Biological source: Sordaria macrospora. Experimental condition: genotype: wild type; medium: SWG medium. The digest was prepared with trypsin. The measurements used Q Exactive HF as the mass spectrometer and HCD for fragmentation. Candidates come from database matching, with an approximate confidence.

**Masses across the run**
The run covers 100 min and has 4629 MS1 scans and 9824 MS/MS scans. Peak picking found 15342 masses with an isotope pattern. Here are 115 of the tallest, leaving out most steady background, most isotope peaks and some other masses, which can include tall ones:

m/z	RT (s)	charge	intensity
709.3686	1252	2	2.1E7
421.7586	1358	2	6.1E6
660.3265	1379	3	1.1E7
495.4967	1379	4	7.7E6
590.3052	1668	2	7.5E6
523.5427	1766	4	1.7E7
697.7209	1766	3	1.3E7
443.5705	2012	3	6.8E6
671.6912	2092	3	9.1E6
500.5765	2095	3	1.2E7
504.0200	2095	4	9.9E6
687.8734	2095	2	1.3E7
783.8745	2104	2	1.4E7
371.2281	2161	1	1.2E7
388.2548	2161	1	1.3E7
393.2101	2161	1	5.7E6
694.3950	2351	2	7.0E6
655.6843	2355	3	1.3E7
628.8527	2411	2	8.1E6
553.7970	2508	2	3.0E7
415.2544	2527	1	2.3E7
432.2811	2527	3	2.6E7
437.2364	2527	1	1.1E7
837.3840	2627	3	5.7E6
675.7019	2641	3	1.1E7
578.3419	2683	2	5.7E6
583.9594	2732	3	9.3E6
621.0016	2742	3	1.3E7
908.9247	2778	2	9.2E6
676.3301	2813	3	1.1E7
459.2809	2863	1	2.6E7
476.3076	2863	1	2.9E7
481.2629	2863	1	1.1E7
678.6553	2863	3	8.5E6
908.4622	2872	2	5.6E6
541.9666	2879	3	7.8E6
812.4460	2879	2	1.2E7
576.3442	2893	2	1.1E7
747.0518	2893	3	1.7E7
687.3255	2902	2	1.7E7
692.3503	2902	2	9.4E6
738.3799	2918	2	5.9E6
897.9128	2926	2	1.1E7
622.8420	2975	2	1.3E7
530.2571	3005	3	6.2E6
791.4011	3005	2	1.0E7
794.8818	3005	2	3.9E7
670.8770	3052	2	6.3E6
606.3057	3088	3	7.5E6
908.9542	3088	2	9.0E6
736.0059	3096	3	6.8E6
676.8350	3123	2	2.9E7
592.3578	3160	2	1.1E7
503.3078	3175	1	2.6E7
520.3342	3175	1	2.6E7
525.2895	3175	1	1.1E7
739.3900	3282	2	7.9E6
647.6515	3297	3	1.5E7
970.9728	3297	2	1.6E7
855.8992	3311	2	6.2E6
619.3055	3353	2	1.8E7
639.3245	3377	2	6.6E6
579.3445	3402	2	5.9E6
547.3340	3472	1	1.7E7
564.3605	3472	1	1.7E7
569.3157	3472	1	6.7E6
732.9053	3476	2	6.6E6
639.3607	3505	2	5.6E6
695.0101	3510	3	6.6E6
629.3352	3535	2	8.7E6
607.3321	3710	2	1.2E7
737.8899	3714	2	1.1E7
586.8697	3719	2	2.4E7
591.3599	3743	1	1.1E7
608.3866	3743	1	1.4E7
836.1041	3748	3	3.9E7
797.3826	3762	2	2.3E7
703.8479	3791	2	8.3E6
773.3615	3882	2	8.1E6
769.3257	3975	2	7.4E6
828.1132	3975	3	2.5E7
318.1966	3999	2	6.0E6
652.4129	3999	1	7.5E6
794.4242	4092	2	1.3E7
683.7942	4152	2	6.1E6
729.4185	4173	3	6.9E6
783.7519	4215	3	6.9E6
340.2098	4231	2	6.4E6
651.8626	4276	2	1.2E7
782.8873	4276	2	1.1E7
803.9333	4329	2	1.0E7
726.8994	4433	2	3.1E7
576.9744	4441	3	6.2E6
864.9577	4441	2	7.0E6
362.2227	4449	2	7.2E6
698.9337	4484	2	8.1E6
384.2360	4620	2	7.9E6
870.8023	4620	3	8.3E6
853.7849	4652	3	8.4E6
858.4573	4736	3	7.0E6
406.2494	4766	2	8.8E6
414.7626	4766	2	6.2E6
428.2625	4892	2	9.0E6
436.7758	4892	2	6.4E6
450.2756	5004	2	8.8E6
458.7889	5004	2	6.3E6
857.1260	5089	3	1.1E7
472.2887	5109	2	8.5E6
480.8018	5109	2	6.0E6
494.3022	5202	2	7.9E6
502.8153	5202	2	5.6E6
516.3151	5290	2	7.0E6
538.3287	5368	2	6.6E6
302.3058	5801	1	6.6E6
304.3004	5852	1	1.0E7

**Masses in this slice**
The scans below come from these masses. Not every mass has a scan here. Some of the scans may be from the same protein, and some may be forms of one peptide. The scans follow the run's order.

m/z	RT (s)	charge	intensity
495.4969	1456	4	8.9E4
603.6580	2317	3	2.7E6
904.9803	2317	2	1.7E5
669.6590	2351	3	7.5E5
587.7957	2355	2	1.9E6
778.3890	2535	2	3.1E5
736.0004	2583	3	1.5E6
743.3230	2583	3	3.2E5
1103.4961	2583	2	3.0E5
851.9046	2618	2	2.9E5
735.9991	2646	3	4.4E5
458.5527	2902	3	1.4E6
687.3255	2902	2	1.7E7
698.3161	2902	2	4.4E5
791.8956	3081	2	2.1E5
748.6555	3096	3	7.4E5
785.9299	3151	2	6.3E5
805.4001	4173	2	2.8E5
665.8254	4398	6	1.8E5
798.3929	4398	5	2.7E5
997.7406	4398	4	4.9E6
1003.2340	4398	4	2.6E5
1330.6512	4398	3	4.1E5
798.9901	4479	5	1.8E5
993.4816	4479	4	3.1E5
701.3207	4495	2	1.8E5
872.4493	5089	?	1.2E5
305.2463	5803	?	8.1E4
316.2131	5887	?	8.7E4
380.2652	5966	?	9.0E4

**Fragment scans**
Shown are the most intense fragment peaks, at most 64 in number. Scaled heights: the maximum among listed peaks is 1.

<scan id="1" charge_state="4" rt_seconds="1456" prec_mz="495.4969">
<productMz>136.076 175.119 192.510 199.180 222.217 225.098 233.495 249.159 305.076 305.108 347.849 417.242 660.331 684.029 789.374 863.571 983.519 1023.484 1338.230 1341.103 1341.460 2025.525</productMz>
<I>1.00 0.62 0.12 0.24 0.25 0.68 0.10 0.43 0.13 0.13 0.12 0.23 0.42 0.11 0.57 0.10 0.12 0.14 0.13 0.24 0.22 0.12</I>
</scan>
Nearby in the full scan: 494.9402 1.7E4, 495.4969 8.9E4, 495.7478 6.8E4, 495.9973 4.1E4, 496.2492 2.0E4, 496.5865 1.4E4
Leading candidate: ILYSHLDNPHEQDIER
Conf.: 90%
Runners-up: none close
From: Aconitate hydratase, mitochondrial (SMACR_03518, A0A8S9A201)
Identified fragments: immonium Y = 136.076, int(SH) = 225.098, y1 = 175.119, y6 = 789.374, y5 = 660.331, a2 = 199.180, y3 = 417.242, y8 = 1023.484

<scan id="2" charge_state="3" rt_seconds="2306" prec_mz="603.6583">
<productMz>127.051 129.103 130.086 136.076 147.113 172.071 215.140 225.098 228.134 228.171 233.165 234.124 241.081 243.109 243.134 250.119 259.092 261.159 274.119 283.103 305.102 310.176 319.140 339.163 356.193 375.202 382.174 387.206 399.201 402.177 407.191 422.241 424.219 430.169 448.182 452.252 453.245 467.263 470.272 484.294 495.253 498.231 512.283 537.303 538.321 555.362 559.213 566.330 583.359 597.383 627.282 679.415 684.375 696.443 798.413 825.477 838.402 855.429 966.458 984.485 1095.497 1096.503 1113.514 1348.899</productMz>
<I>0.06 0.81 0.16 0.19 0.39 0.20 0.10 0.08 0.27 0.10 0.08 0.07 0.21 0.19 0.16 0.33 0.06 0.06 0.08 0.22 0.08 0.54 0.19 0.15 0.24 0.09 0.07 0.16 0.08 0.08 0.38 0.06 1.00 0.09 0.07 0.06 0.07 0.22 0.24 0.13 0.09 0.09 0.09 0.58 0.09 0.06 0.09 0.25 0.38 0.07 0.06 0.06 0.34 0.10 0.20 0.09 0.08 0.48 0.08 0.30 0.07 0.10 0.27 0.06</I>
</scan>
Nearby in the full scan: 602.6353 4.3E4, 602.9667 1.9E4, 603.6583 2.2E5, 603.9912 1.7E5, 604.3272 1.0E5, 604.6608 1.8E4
Leading candidate: VKQNLLEEGNFINYK
Conf.: 99%
Runners-up: none close
From: Aconitate hydratase, mitochondrial (SMACR_03518, A0A8S9A201)
Identified fragments: y3 = 424.219, y1-H2O = 129.103, y4 = 537.303, y2 = 310.176, y7 = 855.429, y1 = 147.113, y3-NH3 = 407.191, b5 = 583.359, y5 = 684.375, y8 = 984.485, y9 = 1113.514, int(NL) = 228.134, b5-NH3 = 566.330, b4 = 470.272, int(QNL) = 356.193, int(EE-H2O) = 241.081, y6 = 798.413, int(GN) = 172.071, int(GNF) = 319.140, int(QN) = 243.109, immonium Y = 136.076, int(LE) = 243.134, y1-NH3 = 130.086, b6 = 696.443, int(LE-CO) = 215.140, y9-NH3 = 1096.503, b2 = 228.171, int(NFI) = 375.202, b7 = 825.477, y7-NH3 = 838.402, int(FI-CO) = 233.165, y8-H2O = 966.458, b4-NH3 = 453.245, int(EGNF) = 448.182, y9-H2O = 1095.497, a5 = 555.362, b6-NH3 = 679.415, int(EE) = 259.092, int(FI) = 261.159

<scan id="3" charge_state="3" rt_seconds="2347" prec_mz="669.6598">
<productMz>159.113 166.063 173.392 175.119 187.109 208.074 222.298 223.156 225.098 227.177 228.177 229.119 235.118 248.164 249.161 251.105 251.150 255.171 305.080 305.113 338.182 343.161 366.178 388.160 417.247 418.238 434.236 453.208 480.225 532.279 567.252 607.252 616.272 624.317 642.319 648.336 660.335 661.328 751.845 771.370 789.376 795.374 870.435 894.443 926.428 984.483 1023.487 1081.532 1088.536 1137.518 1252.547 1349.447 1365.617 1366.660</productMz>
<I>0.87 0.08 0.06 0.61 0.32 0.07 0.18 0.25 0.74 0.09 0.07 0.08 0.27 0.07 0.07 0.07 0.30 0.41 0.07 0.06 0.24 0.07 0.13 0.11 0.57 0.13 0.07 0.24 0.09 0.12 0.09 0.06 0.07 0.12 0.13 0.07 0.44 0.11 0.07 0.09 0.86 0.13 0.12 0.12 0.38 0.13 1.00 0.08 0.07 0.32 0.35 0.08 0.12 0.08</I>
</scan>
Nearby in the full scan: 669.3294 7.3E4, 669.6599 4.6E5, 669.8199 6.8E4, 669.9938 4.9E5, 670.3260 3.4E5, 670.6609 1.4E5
Against scan 1, the neutral mass is about 28.00 Da heavier. Shared peaks include that scan's y1, y3, y5, y6 and y8.
Leading candidate: (fo)-ILYSHLDNPHEQDIER
Conf.: 90%
Runners-up: none close
From: Aconitate hydratase, mitochondrial (SMACR_03518, A0A8S9A201)
Identified fragments: y8 = 1023.487, y6 = 789.376, int(SH) = 225.098, y1 = 175.119, y3 = 417.247, y5 = 660.335, b2 = 255.171, y7 = 926.428, y10 = 1252.547, y9 = 1137.518, int(HL) = 251.150, int(PH) = 235.118, int(HL-CO) = 223.156, int(SHL) = 338.182, int(SHLD) = 453.208, b8 = 984.483, b5 = 642.319, y13²⁺ = 795.374, b3 = 418.238, int(HLD) = 366.178, b7 = 870.435, b5-H2O = 624.317, y4 = 532.279, y11 = 1365.617, int(YSH) = 388.160, y6-H2O = 771.370, a2 = 227.177, int(LD) = 229.119, b9 = 1081.532, int(LDN) = 343.161, int(YS) = 251.105, y12²⁺ = 751.845, int(PHEQD) = 607.252

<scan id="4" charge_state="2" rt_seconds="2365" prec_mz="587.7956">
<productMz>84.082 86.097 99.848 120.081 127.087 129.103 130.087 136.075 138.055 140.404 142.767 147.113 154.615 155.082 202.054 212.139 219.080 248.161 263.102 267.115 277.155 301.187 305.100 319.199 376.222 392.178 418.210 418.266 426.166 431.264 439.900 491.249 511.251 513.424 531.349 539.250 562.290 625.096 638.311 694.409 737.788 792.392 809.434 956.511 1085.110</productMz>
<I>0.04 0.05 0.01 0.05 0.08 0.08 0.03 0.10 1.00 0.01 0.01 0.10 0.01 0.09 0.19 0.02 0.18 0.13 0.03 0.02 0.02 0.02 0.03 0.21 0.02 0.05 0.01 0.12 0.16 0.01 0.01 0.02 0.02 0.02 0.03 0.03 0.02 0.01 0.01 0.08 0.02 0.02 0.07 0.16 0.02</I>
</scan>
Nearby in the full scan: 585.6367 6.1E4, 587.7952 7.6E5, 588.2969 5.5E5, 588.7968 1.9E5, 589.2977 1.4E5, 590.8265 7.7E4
Leading candidate: AM(ox)FDYLVATK
Conf.: 99%
Runners-up: none close
From: Aconitate hydratase, mitochondrial (SMACR_03518, A0A8S9A201)
Identified fragments: y3 = 319.199, b2 = 219.080, y8 = 956.511, int(FDY) = 426.166, y2 = 248.161, y4 = 418.266, y1 = 147.113, immonium Y = 136.075, b2-CH4SO = 155.082, y1-H2O = 129.103, y6 = 694.409, y7 = 809.434, immonium F = 120.081, immonium L/I = 86.097, immonium K-NH3 = 84.082, y5 = 531.349, y1-NH3 = 130.087, int(FDYL) = 539.250, int(DYLV) = 491.249, y3-H2O = 301.187, b7-CH4SO = 792.392, int(YLV) = 376.222

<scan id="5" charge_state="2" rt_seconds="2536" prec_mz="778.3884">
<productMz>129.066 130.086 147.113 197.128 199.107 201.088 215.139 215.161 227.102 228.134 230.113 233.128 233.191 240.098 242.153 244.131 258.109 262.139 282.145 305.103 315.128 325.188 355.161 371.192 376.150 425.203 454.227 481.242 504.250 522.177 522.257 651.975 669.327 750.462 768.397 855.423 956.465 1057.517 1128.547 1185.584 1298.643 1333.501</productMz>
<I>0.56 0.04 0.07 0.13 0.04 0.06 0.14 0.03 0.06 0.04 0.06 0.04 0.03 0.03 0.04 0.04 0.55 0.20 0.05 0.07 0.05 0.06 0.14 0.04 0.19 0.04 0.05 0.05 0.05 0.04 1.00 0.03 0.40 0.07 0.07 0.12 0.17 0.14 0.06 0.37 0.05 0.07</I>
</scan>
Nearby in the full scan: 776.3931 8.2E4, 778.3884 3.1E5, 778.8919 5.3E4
Leading candidate: GAEIGATTSVFPYDK
Conf.: 99%
Runners-up: none close
From: Aconitate hydratase, mitochondrial (SMACR_03518, A0A8S9A201)
Identified fragments: y4 = 522.257, b2 = 129.066, b3 = 258.109, y5 = 669.327, y11 = 1185.584, y2 = 262.139, int(PYD) = 376.150, y8 = 956.465, y9 = 1057.517, y7 = 855.423, y1 = 147.113, y6 = 768.397, y10 = 1128.547, int(AE) = 201.088, a3 = 230.113, y4-H2O = 504.250, y12 = 1298.643, b6-H2O = 481.242, y3 = 425.203, y1-NH3 = 130.086, y2-H2O = 244.131, b4 = 371.192, b3-H2O = 240.098

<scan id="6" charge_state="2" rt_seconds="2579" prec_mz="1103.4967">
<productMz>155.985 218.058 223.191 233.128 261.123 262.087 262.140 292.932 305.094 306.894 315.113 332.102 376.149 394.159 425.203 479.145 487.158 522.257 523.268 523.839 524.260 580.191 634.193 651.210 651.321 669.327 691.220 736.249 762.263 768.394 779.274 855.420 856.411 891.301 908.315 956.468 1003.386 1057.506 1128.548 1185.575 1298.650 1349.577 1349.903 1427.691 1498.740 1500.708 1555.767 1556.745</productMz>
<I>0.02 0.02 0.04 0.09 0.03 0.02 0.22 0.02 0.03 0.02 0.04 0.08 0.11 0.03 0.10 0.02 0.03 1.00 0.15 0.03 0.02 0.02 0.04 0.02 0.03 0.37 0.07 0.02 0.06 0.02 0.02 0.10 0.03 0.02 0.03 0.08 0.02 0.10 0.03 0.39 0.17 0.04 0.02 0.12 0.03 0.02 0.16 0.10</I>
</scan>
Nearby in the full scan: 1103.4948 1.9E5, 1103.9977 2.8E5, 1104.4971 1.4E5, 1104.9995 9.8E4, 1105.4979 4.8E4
Against scan 5, this peptide measures about 650.22 Da heavier. Shared peaks include that scan's y5, y6, y7, y8, y9, y10, y11 and y12. Moved by the same mass: that scan's b2 to 779.274 (b8 here), b3 to 908.315 (b9 here).
Leading candidate: ATC(cam)GNM(ox)GAEIGATTSVFPYDK
Conf.: 99%
Runners-up: none close
From: Aconitate hydratase, mitochondrial (SMACR_03518, A0A8S9A201)
Identified fragments: y4 = 522.257, y11 = 1185.575, y5 = 669.327, y2 = 262.140, y12 = 1298.650, y15 = 1555.767, y13 = 1427.691, int(PYD) = 376.149, y7 = 855.420, y9 = 1057.506, y3 = 425.203, int(PY-CO) = 233.128, y8 = 956.468, int(C(cam)GN) = 332.102, b7-NH3 = 691.220, b8-NH3 = 762.263, b3-H2O = 315.113, b6-NH3 = 634.193, y5-H2O = 651.321, y14 = 1498.740, b5-NH3 = 487.158, y10 = 1128.548, int(PY) = 261.123, b9 = 908.315, b10-H2O = 1003.386, b8 = 779.274, int(TC(cam)) = 262.087, y6 = 768.394, b6 = 651.210, int(C(cam)G) = 218.058, b9-NH3 = 891.301

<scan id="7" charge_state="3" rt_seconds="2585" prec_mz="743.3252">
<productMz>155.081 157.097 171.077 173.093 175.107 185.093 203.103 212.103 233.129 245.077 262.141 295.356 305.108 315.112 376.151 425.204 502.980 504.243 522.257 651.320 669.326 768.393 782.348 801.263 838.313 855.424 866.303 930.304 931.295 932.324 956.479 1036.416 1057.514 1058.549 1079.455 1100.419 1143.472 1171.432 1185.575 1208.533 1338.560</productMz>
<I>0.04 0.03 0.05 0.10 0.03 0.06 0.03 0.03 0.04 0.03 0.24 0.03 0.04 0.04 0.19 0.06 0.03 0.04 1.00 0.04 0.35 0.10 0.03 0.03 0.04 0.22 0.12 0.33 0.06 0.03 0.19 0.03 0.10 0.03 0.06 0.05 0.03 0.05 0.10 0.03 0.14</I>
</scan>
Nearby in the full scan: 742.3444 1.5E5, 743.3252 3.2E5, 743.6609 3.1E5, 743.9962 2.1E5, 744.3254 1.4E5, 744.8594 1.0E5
Compared with scan 6, the neutral mass is about 21.97 Da heavier. Recurring here: that scan's y3, y4, y5, y6, y7, y8, y9 and y11. Moved by the same mass: that scan's b9 to 930.304.
Leading candidate: ATC(cam)GNM(ox)GAEIGATTSVFPYDK, carrying a sodium ion in place of a proton (+21.982 Da) at an undetermined site
Conf.: 90%
Runners-up: none close
From: Aconitate hydratase, mitochondrial (SMACR_03518, A0A8S9A201)
Identified fragments: y4 = 522.257, y5 = 669.326, b9 = 930.304, y2 = 262.141, y7 = 855.424, y8 = 956.479, int(PYD) = 376.151, b9-CH4SO = 866.303, b2 = 173.093, y9 = 1057.514, y6 = 768.393, y11 = 1185.575, y3 = 425.204, int(TT-H2O) = 185.093, b11 = 1100.419, b12 = 1171.432, y5-H2O = 651.320, b2-H2O = 155.081, y4-H2O = 504.243, b3-H2O = 315.112, int(TT) = 203.103, int(TT-CO) = 175.107, b11-CH4SO = 1036.416

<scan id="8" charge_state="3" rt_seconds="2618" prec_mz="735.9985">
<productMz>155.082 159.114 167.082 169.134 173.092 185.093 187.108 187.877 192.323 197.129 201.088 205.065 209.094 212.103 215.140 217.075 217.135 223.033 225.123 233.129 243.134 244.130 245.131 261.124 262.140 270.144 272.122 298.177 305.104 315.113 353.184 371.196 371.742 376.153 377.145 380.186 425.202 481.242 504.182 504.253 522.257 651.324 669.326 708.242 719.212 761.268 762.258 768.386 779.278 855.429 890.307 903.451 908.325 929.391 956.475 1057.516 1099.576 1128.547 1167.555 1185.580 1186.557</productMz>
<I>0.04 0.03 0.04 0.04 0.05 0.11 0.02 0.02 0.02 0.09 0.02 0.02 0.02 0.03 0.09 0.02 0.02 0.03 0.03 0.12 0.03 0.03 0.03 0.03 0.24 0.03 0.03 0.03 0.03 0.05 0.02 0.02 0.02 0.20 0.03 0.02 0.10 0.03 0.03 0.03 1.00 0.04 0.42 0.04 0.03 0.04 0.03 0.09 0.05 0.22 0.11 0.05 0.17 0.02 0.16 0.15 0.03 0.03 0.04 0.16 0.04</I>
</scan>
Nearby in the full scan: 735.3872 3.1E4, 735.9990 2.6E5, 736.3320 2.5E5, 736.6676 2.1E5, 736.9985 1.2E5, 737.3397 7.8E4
Same neutral mass as scan 6, at another charge. The peaks in common include that scan's y4, y5, y6, y7, y8, y9, y10 and y11.
Leading candidate: ATC(cam)GNM(ox)GAEIGATTSVFPYDK
Conf.: 99%
Runners-up: none close
From: Aconitate hydratase, mitochondrial (SMACR_03518, A0A8S9A201)
Identified fragments: y4 = 522.257, y5 = 669.326, y2 = 262.140, y7 = 855.429, int(PYD) = 376.153, b9 = 908.325, y11 = 1185.580, y8 = 956.475, y9 = 1057.516, int(PY-CO) = 233.129, b9-H2O = 890.307, y3 = 425.202, int(EI-CO) = 215.140, y6 = 768.386, b2 = 173.092, b8 = 779.278, b3-H2O = 315.113, b8-H2O = 761.268, y5-H2O = 651.324, y11-H2O = 1167.555, b7 = 708.242, b2-H2O = 155.082, int(EI) = 243.134, y4-H2O = 504.253, int(PY) = 261.124, b8-NH3 = 762.258, int(FP) = 245.131, int(SV-CO) = 159.114, b5 = 504.182, y2-H2O = 244.130, int(EI-H2O) = 225.123, y10 = 1128.547, int(M(ox)G) = 205.065, int(FP-CO) = 217.135, int(GAEI) = 371.196, int(AE) = 201.088, int(SV) = 187.108

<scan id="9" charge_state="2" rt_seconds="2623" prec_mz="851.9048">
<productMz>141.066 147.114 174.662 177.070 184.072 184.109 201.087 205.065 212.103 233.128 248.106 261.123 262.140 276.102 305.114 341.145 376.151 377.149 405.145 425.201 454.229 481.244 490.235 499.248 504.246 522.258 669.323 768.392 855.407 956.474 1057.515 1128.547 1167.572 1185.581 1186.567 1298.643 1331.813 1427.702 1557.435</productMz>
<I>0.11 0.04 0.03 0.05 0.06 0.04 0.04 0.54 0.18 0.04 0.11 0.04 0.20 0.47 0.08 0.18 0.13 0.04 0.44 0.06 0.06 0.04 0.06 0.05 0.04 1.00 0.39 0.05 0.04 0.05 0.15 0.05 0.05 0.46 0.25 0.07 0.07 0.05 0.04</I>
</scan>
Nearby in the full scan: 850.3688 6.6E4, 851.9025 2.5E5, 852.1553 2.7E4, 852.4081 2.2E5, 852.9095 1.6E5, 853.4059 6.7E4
Against scan 8, the neutral mass is about 503.18 Da lighter. Shared peaks include scan 8's y3, y4, y5, y6, y8, y9, y10 and y11. Moved by the same mass: that scan's b7 to 205.065 (b2 here), b8 to 276.102 (b3 here), b9 to 405.145 (b4 here).
Leading candidate: M(ox)GAEIGATTSVFPYDK
Conf.: 99%
Runners-up: none close
From: Aconitate hydratase, mitochondrial (SMACR_03518, A0A8S9A201)
Identified fragments: y4 = 522.258, b2 = 205.065, b3 = 276.102, y11 = 1185.581, b4 = 405.145, y5 = 669.323, y2 = 262.140, b4-CH4SO = 341.145, b3-CH4SO = 212.103, y9 = 1057.515, int(PYD) = 376.151, b2-CH4SO = 141.066, a3 = 248.106, y3 = 425.201, b5-CH4SO = 454.229, a2 = 177.070, y8 = 956.474, y10 = 1128.547, y6 = 768.392, y13 = 1427.702, y11-H2O = 1167.572, y1 = 147.114, int(AE) = 201.087, int(PY) = 261.123, a4 = 377.149, y4-H2O = 504.246, int(PY-CO) = 233.128

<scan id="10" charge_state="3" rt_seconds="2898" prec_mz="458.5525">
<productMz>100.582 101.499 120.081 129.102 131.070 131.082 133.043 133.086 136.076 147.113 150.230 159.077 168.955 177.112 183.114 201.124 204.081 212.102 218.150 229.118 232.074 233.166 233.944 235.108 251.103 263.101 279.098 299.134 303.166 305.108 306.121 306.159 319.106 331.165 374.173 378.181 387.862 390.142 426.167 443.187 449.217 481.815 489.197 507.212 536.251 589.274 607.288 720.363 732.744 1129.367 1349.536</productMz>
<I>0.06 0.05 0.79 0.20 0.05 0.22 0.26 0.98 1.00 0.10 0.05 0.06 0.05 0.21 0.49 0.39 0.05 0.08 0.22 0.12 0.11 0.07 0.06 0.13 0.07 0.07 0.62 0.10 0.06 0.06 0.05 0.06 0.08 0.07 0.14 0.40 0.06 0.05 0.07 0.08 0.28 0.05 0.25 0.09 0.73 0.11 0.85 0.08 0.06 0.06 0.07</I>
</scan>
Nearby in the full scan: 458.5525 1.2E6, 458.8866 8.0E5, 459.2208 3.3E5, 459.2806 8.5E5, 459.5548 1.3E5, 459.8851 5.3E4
Leading candidate: EVYDFLASAC(cam)AK
Conf.: 99%
Runners-up: none close
From: Aconitate hydratase, mitochondrial (SMACR_03518, A0A8S9A201)
Identified fragments: immonium Y = 136.076, y6 = 607.288, immonium F = 120.081, y5 = 536.251, int(YD) = 279.098, y3 = 378.181, a2 = 201.124, y4 = 449.217, immonium C(cam) = 133.043, b4-H2O = 489.197, y2 = 218.150, int(AS-CO) = 131.082, y1-H2O = 129.102, b3-H2O = 374.173, int(DF-CO) = 235.108, b2 = 229.118, int(AC(cam)) = 232.074, y6-H2O = 589.274, y1 = 147.113, b4 = 507.212, int(SAC(cam)) = 319.106, y7 = 720.363, int(YDF) = 426.167, int(DF) = 263.101, int(YD-CO) = 251.103, int(AS) = 159.077, int(AC(cam)-CO) = 204.081, int(ASAC(cam)) = 390.142

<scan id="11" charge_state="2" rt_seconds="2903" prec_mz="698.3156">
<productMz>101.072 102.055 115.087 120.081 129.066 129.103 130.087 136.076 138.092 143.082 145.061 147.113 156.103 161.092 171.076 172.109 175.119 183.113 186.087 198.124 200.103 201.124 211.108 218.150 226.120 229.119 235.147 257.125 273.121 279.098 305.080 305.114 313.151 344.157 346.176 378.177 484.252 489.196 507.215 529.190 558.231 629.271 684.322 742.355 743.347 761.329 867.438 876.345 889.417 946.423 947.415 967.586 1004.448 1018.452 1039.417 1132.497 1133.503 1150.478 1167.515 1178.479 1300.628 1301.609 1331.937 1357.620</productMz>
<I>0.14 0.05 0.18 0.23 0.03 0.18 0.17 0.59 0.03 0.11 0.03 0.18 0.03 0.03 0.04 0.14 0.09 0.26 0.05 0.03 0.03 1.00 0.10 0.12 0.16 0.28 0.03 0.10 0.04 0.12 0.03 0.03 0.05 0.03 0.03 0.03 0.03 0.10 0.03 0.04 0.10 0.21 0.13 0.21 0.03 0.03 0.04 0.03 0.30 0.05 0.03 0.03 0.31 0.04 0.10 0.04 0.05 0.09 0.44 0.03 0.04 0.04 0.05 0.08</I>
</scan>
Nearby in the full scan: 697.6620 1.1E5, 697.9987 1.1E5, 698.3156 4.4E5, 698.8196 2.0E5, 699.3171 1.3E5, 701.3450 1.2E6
Leading candidate: unassigned

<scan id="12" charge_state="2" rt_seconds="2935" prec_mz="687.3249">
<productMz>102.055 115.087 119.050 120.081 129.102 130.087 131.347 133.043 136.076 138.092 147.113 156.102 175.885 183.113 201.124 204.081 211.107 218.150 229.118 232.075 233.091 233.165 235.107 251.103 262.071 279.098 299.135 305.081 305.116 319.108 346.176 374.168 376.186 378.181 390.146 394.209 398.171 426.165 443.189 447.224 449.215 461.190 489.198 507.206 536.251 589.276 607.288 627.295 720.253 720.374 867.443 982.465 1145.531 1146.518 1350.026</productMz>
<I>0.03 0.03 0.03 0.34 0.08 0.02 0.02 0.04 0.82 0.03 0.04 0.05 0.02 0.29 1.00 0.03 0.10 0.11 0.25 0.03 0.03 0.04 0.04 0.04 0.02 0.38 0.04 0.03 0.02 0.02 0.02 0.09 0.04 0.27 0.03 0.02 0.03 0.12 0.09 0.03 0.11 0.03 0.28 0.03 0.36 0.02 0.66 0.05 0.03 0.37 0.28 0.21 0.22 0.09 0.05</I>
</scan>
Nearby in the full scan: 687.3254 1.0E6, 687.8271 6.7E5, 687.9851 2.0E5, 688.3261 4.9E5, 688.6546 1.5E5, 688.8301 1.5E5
The same neutral mass as scan 10, in a different charge state. Shared peaks include scan 10's b4, y1, y2, y3, y4, y5, y6 and y7.
Leading candidate: EVYDFLASAC(cam)AK
Conf.: 99%
Runners-up: none close
From: Aconitate hydratase, mitochondrial (SMACR_03518, A0A8S9A201)
Identified fragments: a2 = 201.124, immonium Y = 136.076, y6 = 607.288, int(YD) = 279.098, y7 = 720.374, y5 = 536.251, immonium F = 120.081, y8 = 867.443, b4-H2O = 489.198, y3 = 378.181, b2 = 229.118, y10 = 1145.531, y9 = 982.465, int(YDF) = 426.165, y4 = 449.215, y2 = 218.150, b2-H2O = 211.107, b3-H2O = 374.168, y1-H2O = 129.102, int(YD-CO) = 251.103, y1 = 147.113, immonium C(cam) = 133.043, int(DFL) = 376.186, a1 = 102.055, int(AC(cam)) = 232.075, int(AC(cam)-CO) = 204.081, int(DFLA) = 447.224, int(ASAC(cam)) = 390.146, b4 = 507.206, y6-H2O = 589.276, y1-NH3 = 130.087, int(SAC(cam)) = 319.108

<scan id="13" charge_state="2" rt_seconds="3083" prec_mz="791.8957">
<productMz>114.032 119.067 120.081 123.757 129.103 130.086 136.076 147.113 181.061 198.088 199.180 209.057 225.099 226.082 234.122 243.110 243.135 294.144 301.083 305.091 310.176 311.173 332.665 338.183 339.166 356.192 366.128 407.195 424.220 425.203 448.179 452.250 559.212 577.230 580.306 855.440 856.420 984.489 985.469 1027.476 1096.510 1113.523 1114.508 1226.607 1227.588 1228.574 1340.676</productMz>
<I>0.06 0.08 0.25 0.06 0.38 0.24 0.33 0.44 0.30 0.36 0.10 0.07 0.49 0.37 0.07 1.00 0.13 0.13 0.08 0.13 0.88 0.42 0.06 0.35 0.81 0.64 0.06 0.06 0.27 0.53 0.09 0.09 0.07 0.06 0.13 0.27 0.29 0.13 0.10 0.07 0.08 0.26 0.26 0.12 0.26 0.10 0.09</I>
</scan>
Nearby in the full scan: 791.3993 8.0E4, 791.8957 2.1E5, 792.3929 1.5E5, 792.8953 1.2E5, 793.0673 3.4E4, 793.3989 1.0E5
Leading candidate: QNLLEEGNFIN(deam)YK
Conf.: 65%
Runners-up: QNLLEEGN(deam)FINYK [30%]
From: Aconitate hydratase, mitochondrial (SMACR_03518, A0A8S9A201)
Identified fragments for the first candidate: b2 = 243.110, y2 = 310.176, b3-NH3 = 339.166, b3 = 356.192, y3 = 425.203, b2-H2O = 225.099, y1 = 147.113, y1-H2O = 129.103, b2-NH3 = 226.082, b3-H2O = 338.183, immonium Y = 136.076, y7 = 856.420, y9 = 1114.508, y10 = 1227.588, immonium F = 120.081, y1-NH3 = 130.086, b5-H2O = 580.306, int(LE) = 243.135, y8 = 985.469, b4-NH3 = 452.250, y11 = 1340.676, b9-H2O = 1027.476, y3-H2O = 407.195

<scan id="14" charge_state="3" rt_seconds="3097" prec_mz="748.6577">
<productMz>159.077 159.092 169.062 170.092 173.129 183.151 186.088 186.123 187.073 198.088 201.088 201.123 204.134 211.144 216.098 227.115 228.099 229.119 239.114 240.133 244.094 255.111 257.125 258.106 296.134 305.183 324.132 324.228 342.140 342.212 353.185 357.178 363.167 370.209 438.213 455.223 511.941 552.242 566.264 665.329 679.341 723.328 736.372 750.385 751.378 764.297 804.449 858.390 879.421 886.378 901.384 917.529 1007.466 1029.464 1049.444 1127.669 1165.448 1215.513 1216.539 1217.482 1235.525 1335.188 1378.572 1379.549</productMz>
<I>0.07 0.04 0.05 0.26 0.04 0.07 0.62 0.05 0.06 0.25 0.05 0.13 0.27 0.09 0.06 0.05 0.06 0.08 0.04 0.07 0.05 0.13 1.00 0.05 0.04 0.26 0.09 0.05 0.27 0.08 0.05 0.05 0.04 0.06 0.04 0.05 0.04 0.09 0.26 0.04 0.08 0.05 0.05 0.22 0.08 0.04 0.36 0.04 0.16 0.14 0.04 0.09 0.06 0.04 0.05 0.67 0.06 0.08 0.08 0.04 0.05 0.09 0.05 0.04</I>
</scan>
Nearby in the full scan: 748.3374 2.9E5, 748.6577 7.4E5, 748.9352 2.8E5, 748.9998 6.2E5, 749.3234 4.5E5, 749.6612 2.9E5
Leading candidate: GGTGSIVEYYGEGAEALSC(cam)TGK, carrying a potassium ion in place of a proton (+37.956 Da) at an undetermined site
Conf.: 40%
Runners-up: something unlisted [60%]
From: Aconitate hydratase, mitochondrial (SMACR_03518, A0A8S9A201), if the peptide is right
Identified fragments: y2 = 204.134, b5-H2O = 342.140, y3 = 305.183, b3-H2O = 198.088, y16²⁺ = 886.378, b4-H2O = 255.111, y5 = 552.242, b3 = 216.098, b6-H2O = 455.223, y2-H2O = 186.123, y7 = 736.372, y6 = 665.329, y12 = 1217.482, b14 = 1379.549

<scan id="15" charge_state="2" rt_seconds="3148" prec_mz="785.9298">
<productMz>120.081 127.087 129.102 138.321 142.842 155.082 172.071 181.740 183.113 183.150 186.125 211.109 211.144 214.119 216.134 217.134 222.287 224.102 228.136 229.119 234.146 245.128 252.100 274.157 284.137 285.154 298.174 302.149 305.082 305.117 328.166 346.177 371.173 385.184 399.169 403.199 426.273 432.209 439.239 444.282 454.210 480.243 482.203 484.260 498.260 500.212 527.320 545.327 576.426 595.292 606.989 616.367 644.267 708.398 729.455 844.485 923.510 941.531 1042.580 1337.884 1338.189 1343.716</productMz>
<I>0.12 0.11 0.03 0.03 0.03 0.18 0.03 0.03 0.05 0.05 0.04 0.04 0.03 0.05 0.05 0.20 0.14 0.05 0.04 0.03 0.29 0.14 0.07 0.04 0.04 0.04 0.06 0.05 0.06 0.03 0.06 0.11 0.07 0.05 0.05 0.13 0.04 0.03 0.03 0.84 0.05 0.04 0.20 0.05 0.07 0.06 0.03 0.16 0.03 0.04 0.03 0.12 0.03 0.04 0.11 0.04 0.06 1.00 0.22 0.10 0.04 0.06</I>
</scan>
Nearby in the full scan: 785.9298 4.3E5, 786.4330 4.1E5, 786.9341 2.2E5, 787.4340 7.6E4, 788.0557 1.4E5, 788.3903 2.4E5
Leading candidate: INGPFTPDLATPISK
Conf.: 99%
Runners-up: none close
From: Aconitate hydratase, mitochondrial (SMACR_03518, A0A8S9A201)
Identified fragments: y9 = 941.531, y4 = 444.282, y2 = 234.146, y10 = 1042.580, int(PF-CO) = 217.134, int(GP) = 155.082, y5 = 545.327, int(PF) = 245.128, int(GPFT) = 403.199, immonium F = 120.081, y6 = 616.367, int(PFT) = 346.177, y7 = 729.455, int(GP-CO) = 127.087, int(PDLAT) = 498.260, y9-H2O = 923.510, y13 = 1343.716, int(PIS) = 298.174, int(PFT-H2O) = 328.166, int(PI-CO) = 183.150, y2-H2O = 216.134, int(GPF) = 302.149, b2 = 228.136, y4-H2O = 426.273, y8 = 844.485, b2-NH3 = 211.109, b3 = 285.154, y1-H2O = 129.102, y5-H2O = 527.320, int(PI) = 211.144, int(DL) = 229.119, int(NG) = 172.071

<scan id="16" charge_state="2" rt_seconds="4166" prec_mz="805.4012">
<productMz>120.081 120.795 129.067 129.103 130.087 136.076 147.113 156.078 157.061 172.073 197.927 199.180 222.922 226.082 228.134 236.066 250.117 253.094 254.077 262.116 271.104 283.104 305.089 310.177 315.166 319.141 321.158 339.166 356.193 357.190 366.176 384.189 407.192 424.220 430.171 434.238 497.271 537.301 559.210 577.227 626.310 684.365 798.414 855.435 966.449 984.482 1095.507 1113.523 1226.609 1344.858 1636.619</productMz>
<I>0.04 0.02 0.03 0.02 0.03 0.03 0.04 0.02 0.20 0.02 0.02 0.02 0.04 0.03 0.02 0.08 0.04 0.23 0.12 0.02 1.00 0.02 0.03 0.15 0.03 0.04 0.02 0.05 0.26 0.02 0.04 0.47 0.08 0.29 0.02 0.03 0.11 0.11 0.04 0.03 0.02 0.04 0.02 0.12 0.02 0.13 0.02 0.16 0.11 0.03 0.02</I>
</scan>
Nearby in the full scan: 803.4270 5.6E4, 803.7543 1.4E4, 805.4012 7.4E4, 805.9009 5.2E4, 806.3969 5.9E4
Relative to scan 2, the neutral mass is about 199.17 Da lighter. Recurring here: scan 2's y2, y3, y4, y5, y6, y7, y8 and y9. Moved by the same mass: scan 2's b4 to 271.104 (b2 here), b5 to 384.189 (b3 here), b6 to 497.271 (b4 here), b7 to 626.310 (b5 here).
Leading candidate: (fo)-QNLLEEGNFINYK
Conf.: 90%
Runners-up: none close
From: Aconitate hydratase, mitochondrial (SMACR_03518, A0A8S9A201)
Identified fragments: b2 = 271.104, b3 = 384.189, y3 = 424.220, a3 = 356.193, b2-H2O = 253.094, b1 = 157.061, y9 = 1113.523, y2 = 310.177, y8 = 984.482, b2-NH3 = 254.077, y7 = 855.435, b4 = 497.271, y10 = 1226.609, y4 = 537.301, y3-NH3 = 407.192, y1 = 147.113, immonium F = 120.081, b3-H2O = 366.176, int(GNF) = 319.141, y5 = 684.365, y1-NH3 = 130.087, immonium Y = 136.076, a1 = 129.067, b5 = 626.310, y9-H2O = 1095.507, y1-H2O = 129.103, int(GN) = 172.073, int(NL) = 228.134, y6 = 798.414, int(NF) = 262.116

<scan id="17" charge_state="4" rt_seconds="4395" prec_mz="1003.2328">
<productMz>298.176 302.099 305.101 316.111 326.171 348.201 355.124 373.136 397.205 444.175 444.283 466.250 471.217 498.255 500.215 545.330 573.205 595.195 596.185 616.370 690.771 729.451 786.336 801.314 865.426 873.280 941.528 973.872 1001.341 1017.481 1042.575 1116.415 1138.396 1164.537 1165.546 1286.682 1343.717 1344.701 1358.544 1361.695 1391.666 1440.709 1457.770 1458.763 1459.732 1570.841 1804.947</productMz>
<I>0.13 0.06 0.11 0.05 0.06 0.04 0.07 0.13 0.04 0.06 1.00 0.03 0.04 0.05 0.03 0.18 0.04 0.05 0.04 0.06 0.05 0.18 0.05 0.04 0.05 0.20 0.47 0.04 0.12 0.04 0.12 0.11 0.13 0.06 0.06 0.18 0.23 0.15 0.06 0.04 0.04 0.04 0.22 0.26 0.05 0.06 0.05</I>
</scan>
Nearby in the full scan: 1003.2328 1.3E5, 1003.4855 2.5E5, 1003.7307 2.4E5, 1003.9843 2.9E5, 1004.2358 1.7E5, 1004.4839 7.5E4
Compared with scan 15, this peptide measures about 2439.06 Da heavier. Shared peaks include scan 15's y4, y5, y6, y7, y9, y10 and y13.
Leading candidate: ADEGAEYDQHIEINLNELEPHINGPFTPDLATPISK with a sodium ion in place of a proton (+21.982 Da); the site is not settled
Conf.: 90%
Runners-up: none close
From: Aconitate hydratase, mitochondrial (SMACR_03518, A0A8S9A201)
Identified fragments: y4 = 444.283, y9 = 941.528, y14+i = 1458.763, y13 = 1343.717, y14 = 1457.770, b8 = 873.280, y7 = 729.451, y5 = 545.330, y12 = 1286.682, int(PIS) = 298.176, b4 = 373.136, b10 = 1138.396, y10 = 1042.575, b9 = 1001.341, b4-H2O = 355.124, y6 = 616.370, int(DEG) = 302.099, b5 = 444.175, y15 = 1570.841, int(PDL) = 326.171, b12²⁺ = 690.771, b3 = 316.111, b6 = 595.195, int(PDLAT) = 498.255, y17 = 1804.947, int(NLNE) = 471.217, int(PDLA) = 397.205, y14-NH3 = 1440.709, int(PHI) = 348.201

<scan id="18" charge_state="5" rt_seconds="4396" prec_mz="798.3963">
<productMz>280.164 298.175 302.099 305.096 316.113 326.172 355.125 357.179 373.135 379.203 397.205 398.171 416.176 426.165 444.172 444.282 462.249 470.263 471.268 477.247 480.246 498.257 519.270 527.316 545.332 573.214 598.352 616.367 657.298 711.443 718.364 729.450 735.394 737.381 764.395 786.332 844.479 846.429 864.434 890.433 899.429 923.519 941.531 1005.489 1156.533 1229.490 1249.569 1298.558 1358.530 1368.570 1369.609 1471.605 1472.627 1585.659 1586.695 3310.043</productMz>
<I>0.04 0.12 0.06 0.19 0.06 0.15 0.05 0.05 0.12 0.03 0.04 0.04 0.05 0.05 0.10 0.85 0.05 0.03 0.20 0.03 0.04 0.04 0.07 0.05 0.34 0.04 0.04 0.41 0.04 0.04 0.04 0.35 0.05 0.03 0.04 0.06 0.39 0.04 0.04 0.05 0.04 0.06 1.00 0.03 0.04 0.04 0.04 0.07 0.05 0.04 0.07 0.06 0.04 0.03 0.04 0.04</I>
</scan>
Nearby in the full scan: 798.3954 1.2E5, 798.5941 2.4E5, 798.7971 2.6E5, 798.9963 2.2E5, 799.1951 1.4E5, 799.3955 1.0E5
Relative to scan 17, this peptide measures about 21.96 Da lighter. Recurring here: that scan's b3, b4, b5, y4, y5, y6, y7 and y9.
Leading candidate: ADEGAEYDQHIEINLNELEPHINGPFTPDLATPISK
Conf.: 90%
Runners-up: none close
From: Aconitate hydratase, mitochondrial (SMACR_03518, A0A8S9A201)
Identified fragments: y9 = 941.531, y4 = 444.282, y6 = 616.367, y8 = 844.479, y7 = 729.450, y5 = 545.332, y9²⁺ = 471.268, int(PDL) = 326.172, b4 = 373.135, int(PIS) = 298.175, b5 = 444.172, int(PHING) = 519.270, b3 = 316.113, int(DEG) = 302.099, y9-H2O = 923.519, int(PHIN) = 462.249, b4-H2O = 355.125, y5-H2O = 527.316, b5-H2O = 426.165, a5 = 416.176, int(EIN) = 357.179, b6 = 573.214, y7-H2O = 711.443, int(PDLAT) = 498.257, y6-H2O = 598.352, int(PDLA) = 397.205, int(PIS-H2O) = 280.164, b14 = 1585.659, int(IEIN) = 470.263, int(LEPH) = 477.247

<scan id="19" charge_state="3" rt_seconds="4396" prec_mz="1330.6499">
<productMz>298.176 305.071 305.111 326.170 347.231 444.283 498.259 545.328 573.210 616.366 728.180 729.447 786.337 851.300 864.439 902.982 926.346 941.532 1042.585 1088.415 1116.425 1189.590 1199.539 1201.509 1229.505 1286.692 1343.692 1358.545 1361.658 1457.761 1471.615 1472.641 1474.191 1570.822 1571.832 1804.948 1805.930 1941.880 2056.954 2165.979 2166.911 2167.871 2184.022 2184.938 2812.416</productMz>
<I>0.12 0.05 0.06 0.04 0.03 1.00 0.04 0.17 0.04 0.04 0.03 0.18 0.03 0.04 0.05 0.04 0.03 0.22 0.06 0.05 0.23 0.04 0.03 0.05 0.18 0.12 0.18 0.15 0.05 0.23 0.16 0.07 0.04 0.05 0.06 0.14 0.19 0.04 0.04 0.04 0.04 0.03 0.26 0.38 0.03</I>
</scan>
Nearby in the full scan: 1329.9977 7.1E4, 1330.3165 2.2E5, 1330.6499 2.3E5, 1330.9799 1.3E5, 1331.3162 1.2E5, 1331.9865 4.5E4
Leading candidate: ADEGAEYDQHIEINLNELEPHINGPFTPDLATPISK selected as M+2
Conf.: 65%
Runners-up: ADEGAEYDQHIEINLN(deam)ELEPHINGPFTPDLATPISK selected as M+1 [20%]; ADEGAEYDQHIEIN(deam)LNELEPHINGPFTPDLATPISK selected as M+1 [10%]
From: Aconitate hydratase, mitochondrial (SMACR_03518, A0A8S9A201)
Identified fragments for the first candidate: y4 = 444.283, b10 = 1116.425, y14 = 1457.761, y9 = 941.532, y7 = 729.447, b11 = 1229.505, y5 = 545.328, b13 = 1471.615, b12 = 1358.545, y17 = 1804.948, y12 = 1286.692, int(PIS) = 298.176, y15+i = 1571.832, y10 = 1042.585, y15 = 1570.822, a11 = 1201.509, b6 = 573.210, int(PDLAT) = 498.259, b19-H2O = 2165.979, y6 = 616.366, b8 = 851.300, int(PDL) = 326.170, b19-NH3 = 2166.911, y17²⁺ = 902.982, b17 = 1941.880, y3 = 347.231

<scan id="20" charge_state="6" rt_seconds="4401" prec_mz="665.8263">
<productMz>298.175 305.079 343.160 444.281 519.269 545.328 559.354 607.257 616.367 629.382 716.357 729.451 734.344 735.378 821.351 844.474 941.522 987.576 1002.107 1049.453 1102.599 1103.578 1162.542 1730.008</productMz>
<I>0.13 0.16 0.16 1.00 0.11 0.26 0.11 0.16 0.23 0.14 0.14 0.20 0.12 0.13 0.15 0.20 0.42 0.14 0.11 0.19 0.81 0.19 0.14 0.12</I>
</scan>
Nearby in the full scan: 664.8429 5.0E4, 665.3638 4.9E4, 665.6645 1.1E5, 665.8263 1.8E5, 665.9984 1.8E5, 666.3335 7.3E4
Leading candidate: ADEGAEYDQHIEINLNELEPHIN(deam)GPFTPDLATPISK selected as M+1
Conf.: 35%
Runners-up: ADEGAEYDQHIEIN(deam)LNELEPHINGPFTPDLATPISK selected as M+1 [5%]; ADEGAEYDQHIEINLN(deam)ELEPHINGPFTPDLATPISK selected as M+1 [5%]; ADEGAEYDQHIEINLNELEPHINGPFTPDLATPISK selected as M+2 [5%]; something unlisted [50%]
From: Aconitate hydratase, mitochondrial (SMACR_03518, A0A8S9A201), if the peptide is right
Identified fragments for the first candidate: y4 = 444.281, y9 = 941.522, y5 = 545.328, y6 = 616.367, y8 = 844.474, y7 = 729.451, int(PIS) = 298.175

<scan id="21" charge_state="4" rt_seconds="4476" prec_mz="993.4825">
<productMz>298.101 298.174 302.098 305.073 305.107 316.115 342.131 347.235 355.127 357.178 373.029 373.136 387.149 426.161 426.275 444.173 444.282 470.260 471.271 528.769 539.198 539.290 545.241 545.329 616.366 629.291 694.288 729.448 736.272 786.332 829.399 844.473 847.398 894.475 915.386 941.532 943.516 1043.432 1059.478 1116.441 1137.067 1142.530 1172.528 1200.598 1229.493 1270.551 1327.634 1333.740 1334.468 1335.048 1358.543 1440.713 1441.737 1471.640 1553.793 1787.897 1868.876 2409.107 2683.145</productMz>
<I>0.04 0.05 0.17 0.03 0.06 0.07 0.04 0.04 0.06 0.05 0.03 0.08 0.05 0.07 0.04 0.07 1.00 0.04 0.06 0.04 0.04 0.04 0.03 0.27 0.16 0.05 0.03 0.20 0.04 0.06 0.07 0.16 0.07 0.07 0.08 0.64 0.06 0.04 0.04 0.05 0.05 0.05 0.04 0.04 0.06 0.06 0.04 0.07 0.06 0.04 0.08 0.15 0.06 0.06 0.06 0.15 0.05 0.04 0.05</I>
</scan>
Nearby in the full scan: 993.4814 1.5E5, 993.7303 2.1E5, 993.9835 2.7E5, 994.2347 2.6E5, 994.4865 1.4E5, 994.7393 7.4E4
Compared with scan 18, this peptide measures about 17.04 Da lighter. Shared peaks include that scan's b5, y4, y5, y6, y7, y8, y9 and y9²⁺.
Leading candidate: ADEGAEYDQHIEINLNELEPHIN(-nh3)GPFTPDLATPISK
Conf.: 65%
Runners-up: something unlisted [35%]
From: Aconitate hydratase, mitochondrial (SMACR_03518, A0A8S9A201), if the peptide is right
Identified fragments: y4 = 444.282, y9 = 941.532, y5 = 545.329, y7 = 729.448, int(DEG) = 302.098, y8 = 844.473, y6 = 616.366, y14 = 1440.713, y17 = 1787.897, b4 = 373.136, b12 = 1358.543, y17²⁺ = 894.475, b3 = 316.115, b5 = 444.173, b5-H2O = 426.161, b13 = 1471.640, b11 = 1229.493, b4-H2O = 355.127, y9²⁺ = 471.271, y15 = 1553.793, int(EIN) = 357.178, int(PIS) = 298.174, b10 = 1116.441, y21²⁺ = 1137.067, int(EGAE) = 387.149, int(IEIN) = 470.260, y3 = 347.235, b7 = 736.272, y4-H2O = 426.275, b3-H2O = 298.101

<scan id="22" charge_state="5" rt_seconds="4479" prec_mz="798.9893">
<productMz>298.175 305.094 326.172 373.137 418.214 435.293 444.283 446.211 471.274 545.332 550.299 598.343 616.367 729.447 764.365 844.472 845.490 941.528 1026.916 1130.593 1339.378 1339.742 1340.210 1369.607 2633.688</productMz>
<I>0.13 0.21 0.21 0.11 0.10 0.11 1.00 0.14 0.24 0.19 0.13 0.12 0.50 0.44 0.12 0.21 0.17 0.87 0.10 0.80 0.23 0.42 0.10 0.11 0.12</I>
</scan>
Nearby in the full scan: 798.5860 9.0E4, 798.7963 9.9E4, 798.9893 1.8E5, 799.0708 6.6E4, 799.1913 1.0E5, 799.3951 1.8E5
Leading candidate: ADEGAEYDQHIEINLNELEPHIN(deam)GPFTPDLATPISK selected as M+2
Conf.: 40%
Runners-up: ADEGAEYDQHIEIN(deam)LNELEPHINGPFTPDLATPISK selected as M+2 [5%]; ADEGAEYDQHIEINLN(deam)ELEPHINGPFTPDLATPISK selected as M+2 [5%]; something unlisted [50%]
From: Aconitate hydratase, mitochondrial (SMACR_03518, A0A8S9A201), if the peptide is right
Identified fragments for the first candidate: y4 = 444.283, y9 = 941.528, y6 = 616.367, y7 = 729.447, y9²⁺ = 471.274, int(PDL) = 326.172, y8 = 844.472, y5 = 545.332, int(PIS) = 298.175, b4 = 373.137

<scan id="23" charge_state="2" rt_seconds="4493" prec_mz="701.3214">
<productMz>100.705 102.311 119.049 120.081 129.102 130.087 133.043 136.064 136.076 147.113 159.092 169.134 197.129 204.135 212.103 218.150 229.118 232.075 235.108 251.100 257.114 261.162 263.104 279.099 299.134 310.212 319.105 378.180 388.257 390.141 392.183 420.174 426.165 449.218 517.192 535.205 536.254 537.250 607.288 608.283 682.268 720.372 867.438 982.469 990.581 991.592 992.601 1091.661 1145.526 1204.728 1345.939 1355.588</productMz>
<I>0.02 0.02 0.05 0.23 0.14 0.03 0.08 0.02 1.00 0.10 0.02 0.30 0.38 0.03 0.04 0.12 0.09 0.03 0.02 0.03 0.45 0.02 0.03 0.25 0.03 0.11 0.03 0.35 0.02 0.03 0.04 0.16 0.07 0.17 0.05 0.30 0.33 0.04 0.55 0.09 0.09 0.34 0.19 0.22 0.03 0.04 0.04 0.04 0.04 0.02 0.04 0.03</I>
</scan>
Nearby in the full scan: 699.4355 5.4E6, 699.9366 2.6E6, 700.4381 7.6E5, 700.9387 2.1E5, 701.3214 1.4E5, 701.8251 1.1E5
Relative to scan 10, this peptide measures about 27.99 Da heavier. The peaks in common include that scan's y1, y2, y3, y4, y5, y6 and y7. Shifted by that mass: that scan's b2 to 257.114, b4 to 535.205.
Leading candidate: (fo)-EVYDFLASAC(cam)AK
Conf.: 90%
Runners-up: none close
From: Aconitate hydratase, mitochondrial (SMACR_03518, A0A8S9A201)
Identified fragments: immonium Y = 136.076, y6 = 607.288, b2 = 257.114, y3 = 378.180, y7 = 720.372, y5 = 536.254, b4 = 535.205, int(YD) = 279.099, immonium F = 120.081, y9 = 982.469, y8 = 867.438, y4 = 449.218, b3 = 420.174, y1-H2O = 129.102, y2 = 218.150, y1 = 147.113, b5 = 682.268, a2 = 229.118, immonium C(cam) = 133.043, int(YDF) = 426.165, b4-H2O = 517.192, a3 = 392.183, y10 = 1145.526, int(SAC(cam)) = 319.105, y1-NH3 = 130.087, int(AC(cam)) = 232.075, int(DF) = 263.104, int(FL) = 261.162, int(DF-CO) = 235.108

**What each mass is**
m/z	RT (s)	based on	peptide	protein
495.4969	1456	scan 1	ILYSHLDNPHEQDIER	Aconitate hydratase, mitochondrial (A0A8S9A201)
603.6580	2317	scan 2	VKQNLLEEGNFINYK	Aconitate hydratase, mitochondrial (A0A8S9A201)
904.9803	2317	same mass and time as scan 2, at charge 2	VKQNLLEEGNFINYK	Aconitate hydratase, mitochondrial (A0A8S9A201)
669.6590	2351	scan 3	(fo)-ILYSHLDNPHEQDIER	Aconitate hydratase, mitochondrial (A0A8S9A201)
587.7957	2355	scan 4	AM(ox)FDYLVATK	Aconitate hydratase, mitochondrial (A0A8S9A201)
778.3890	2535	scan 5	GAEIGATTSVFPYDK	Aconitate hydratase, mitochondrial (A0A8S9A201)
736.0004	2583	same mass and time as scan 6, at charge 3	ATC(cam)GNM(ox)GAEIGATTSVFPYDK	Aconitate hydratase, mitochondrial (A0A8S9A201)
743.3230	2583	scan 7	ATC(cam)GNM(ox)GAEIGATTSVFPYDK plus a sodium ion in place of a proton (+21.982 Da), site not determined	Aconitate hydratase, mitochondrial (A0A8S9A201)
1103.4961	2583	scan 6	ATC(cam)GNM(ox)GAEIGATTSVFPYDK	Aconitate hydratase, mitochondrial (A0A8S9A201)
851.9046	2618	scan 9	M(ox)GAEIGATTSVFPYDK	Aconitate hydratase, mitochondrial (A0A8S9A201)
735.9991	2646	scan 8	ATC(cam)GNM(ox)GAEIGATTSVFPYDK	Aconitate hydratase, mitochondrial (A0A8S9A201)
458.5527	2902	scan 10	EVYDFLASAC(cam)AK	Aconitate hydratase, mitochondrial (A0A8S9A201)
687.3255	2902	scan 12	EVYDFLASAC(cam)AK	Aconitate hydratase, mitochondrial (A0A8S9A201)
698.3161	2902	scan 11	not assigned	-
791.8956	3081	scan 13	QNLLEEGNFIN(deam)YK (site uncertain)	Aconitate hydratase, mitochondrial (A0A8S9A201)
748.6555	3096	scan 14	GGTGSIVEYYGEGAEALSC(cam)TGK with a potassium ion in place of a proton (+37.956 Da); the site is not settled (only a guess)	Aconitate hydratase, mitochondrial (A0A8S9A201), if the peptide is right
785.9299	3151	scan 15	INGPFTPDLATPISK	Aconitate hydratase, mitochondrial (A0A8S9A201)
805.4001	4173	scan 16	(fo)-QNLLEEGNFINYK	Aconitate hydratase, mitochondrial (A0A8S9A201)
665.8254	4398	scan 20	ADEGAEYDQHIEINLNELEPHIN(deam)GPFTPDLATPISK selected as M+1 (only a guess)	Aconitate hydratase, mitochondrial (A0A8S9A201), if the peptide is right
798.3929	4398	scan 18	ADEGAEYDQHIEINLNELEPHINGPFTPDLATPISK	Aconitate hydratase, mitochondrial (A0A8S9A201)
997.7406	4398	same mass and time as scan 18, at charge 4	ADEGAEYDQHIEINLNELEPHINGPFTPDLATPISK	Aconitate hydratase, mitochondrial (A0A8S9A201)
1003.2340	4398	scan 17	ADEGAEYDQHIEINLNELEPHINGPFTPDLATPISK + a sodium ion in place of a proton (+21.982 Da) (site open)	Aconitate hydratase, mitochondrial (A0A8S9A201)
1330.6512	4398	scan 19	ADEGAEYDQHIEINLNELEPHINGPFTPDLATPISK selected as M+2 (uncertain)	Aconitate hydratase, mitochondrial (A0A8S9A201)
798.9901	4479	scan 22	ADEGAEYDQHIEINLNELEPHIN(deam)GPFTPDLATPISK selected as M+2 (only a guess)	Aconitate hydratase, mitochondrial (A0A8S9A201), if the peptide is right
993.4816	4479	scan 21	ADEGAEYDQHIEINLNELEPHIN(-nh3)GPFTPDLATPISK (uncertain)	Aconitate hydratase, mitochondrial (A0A8S9A201), if the peptide is right
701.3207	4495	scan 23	(fo)-EVYDFLASAC(cam)AK	Aconitate hydratase, mitochondrial (A0A8S9A201)
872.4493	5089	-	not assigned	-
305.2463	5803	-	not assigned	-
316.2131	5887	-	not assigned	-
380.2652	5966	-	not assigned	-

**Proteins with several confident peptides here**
- Scans 1, 2, 3, 4, 5, 6, 7, 8, 9, 10, 12, 13, 15, 16, 17, 18, 19 and 23: 10 peptides of Aconitate hydratase, mitochondrial (SMACR_03518, A0A8S9A201). These scans cover residues 36-50, 73-88, 153-164, 285-315 and 332-367 of its 747 residues. Scans 14, 20, 21 and 22 may belong here too.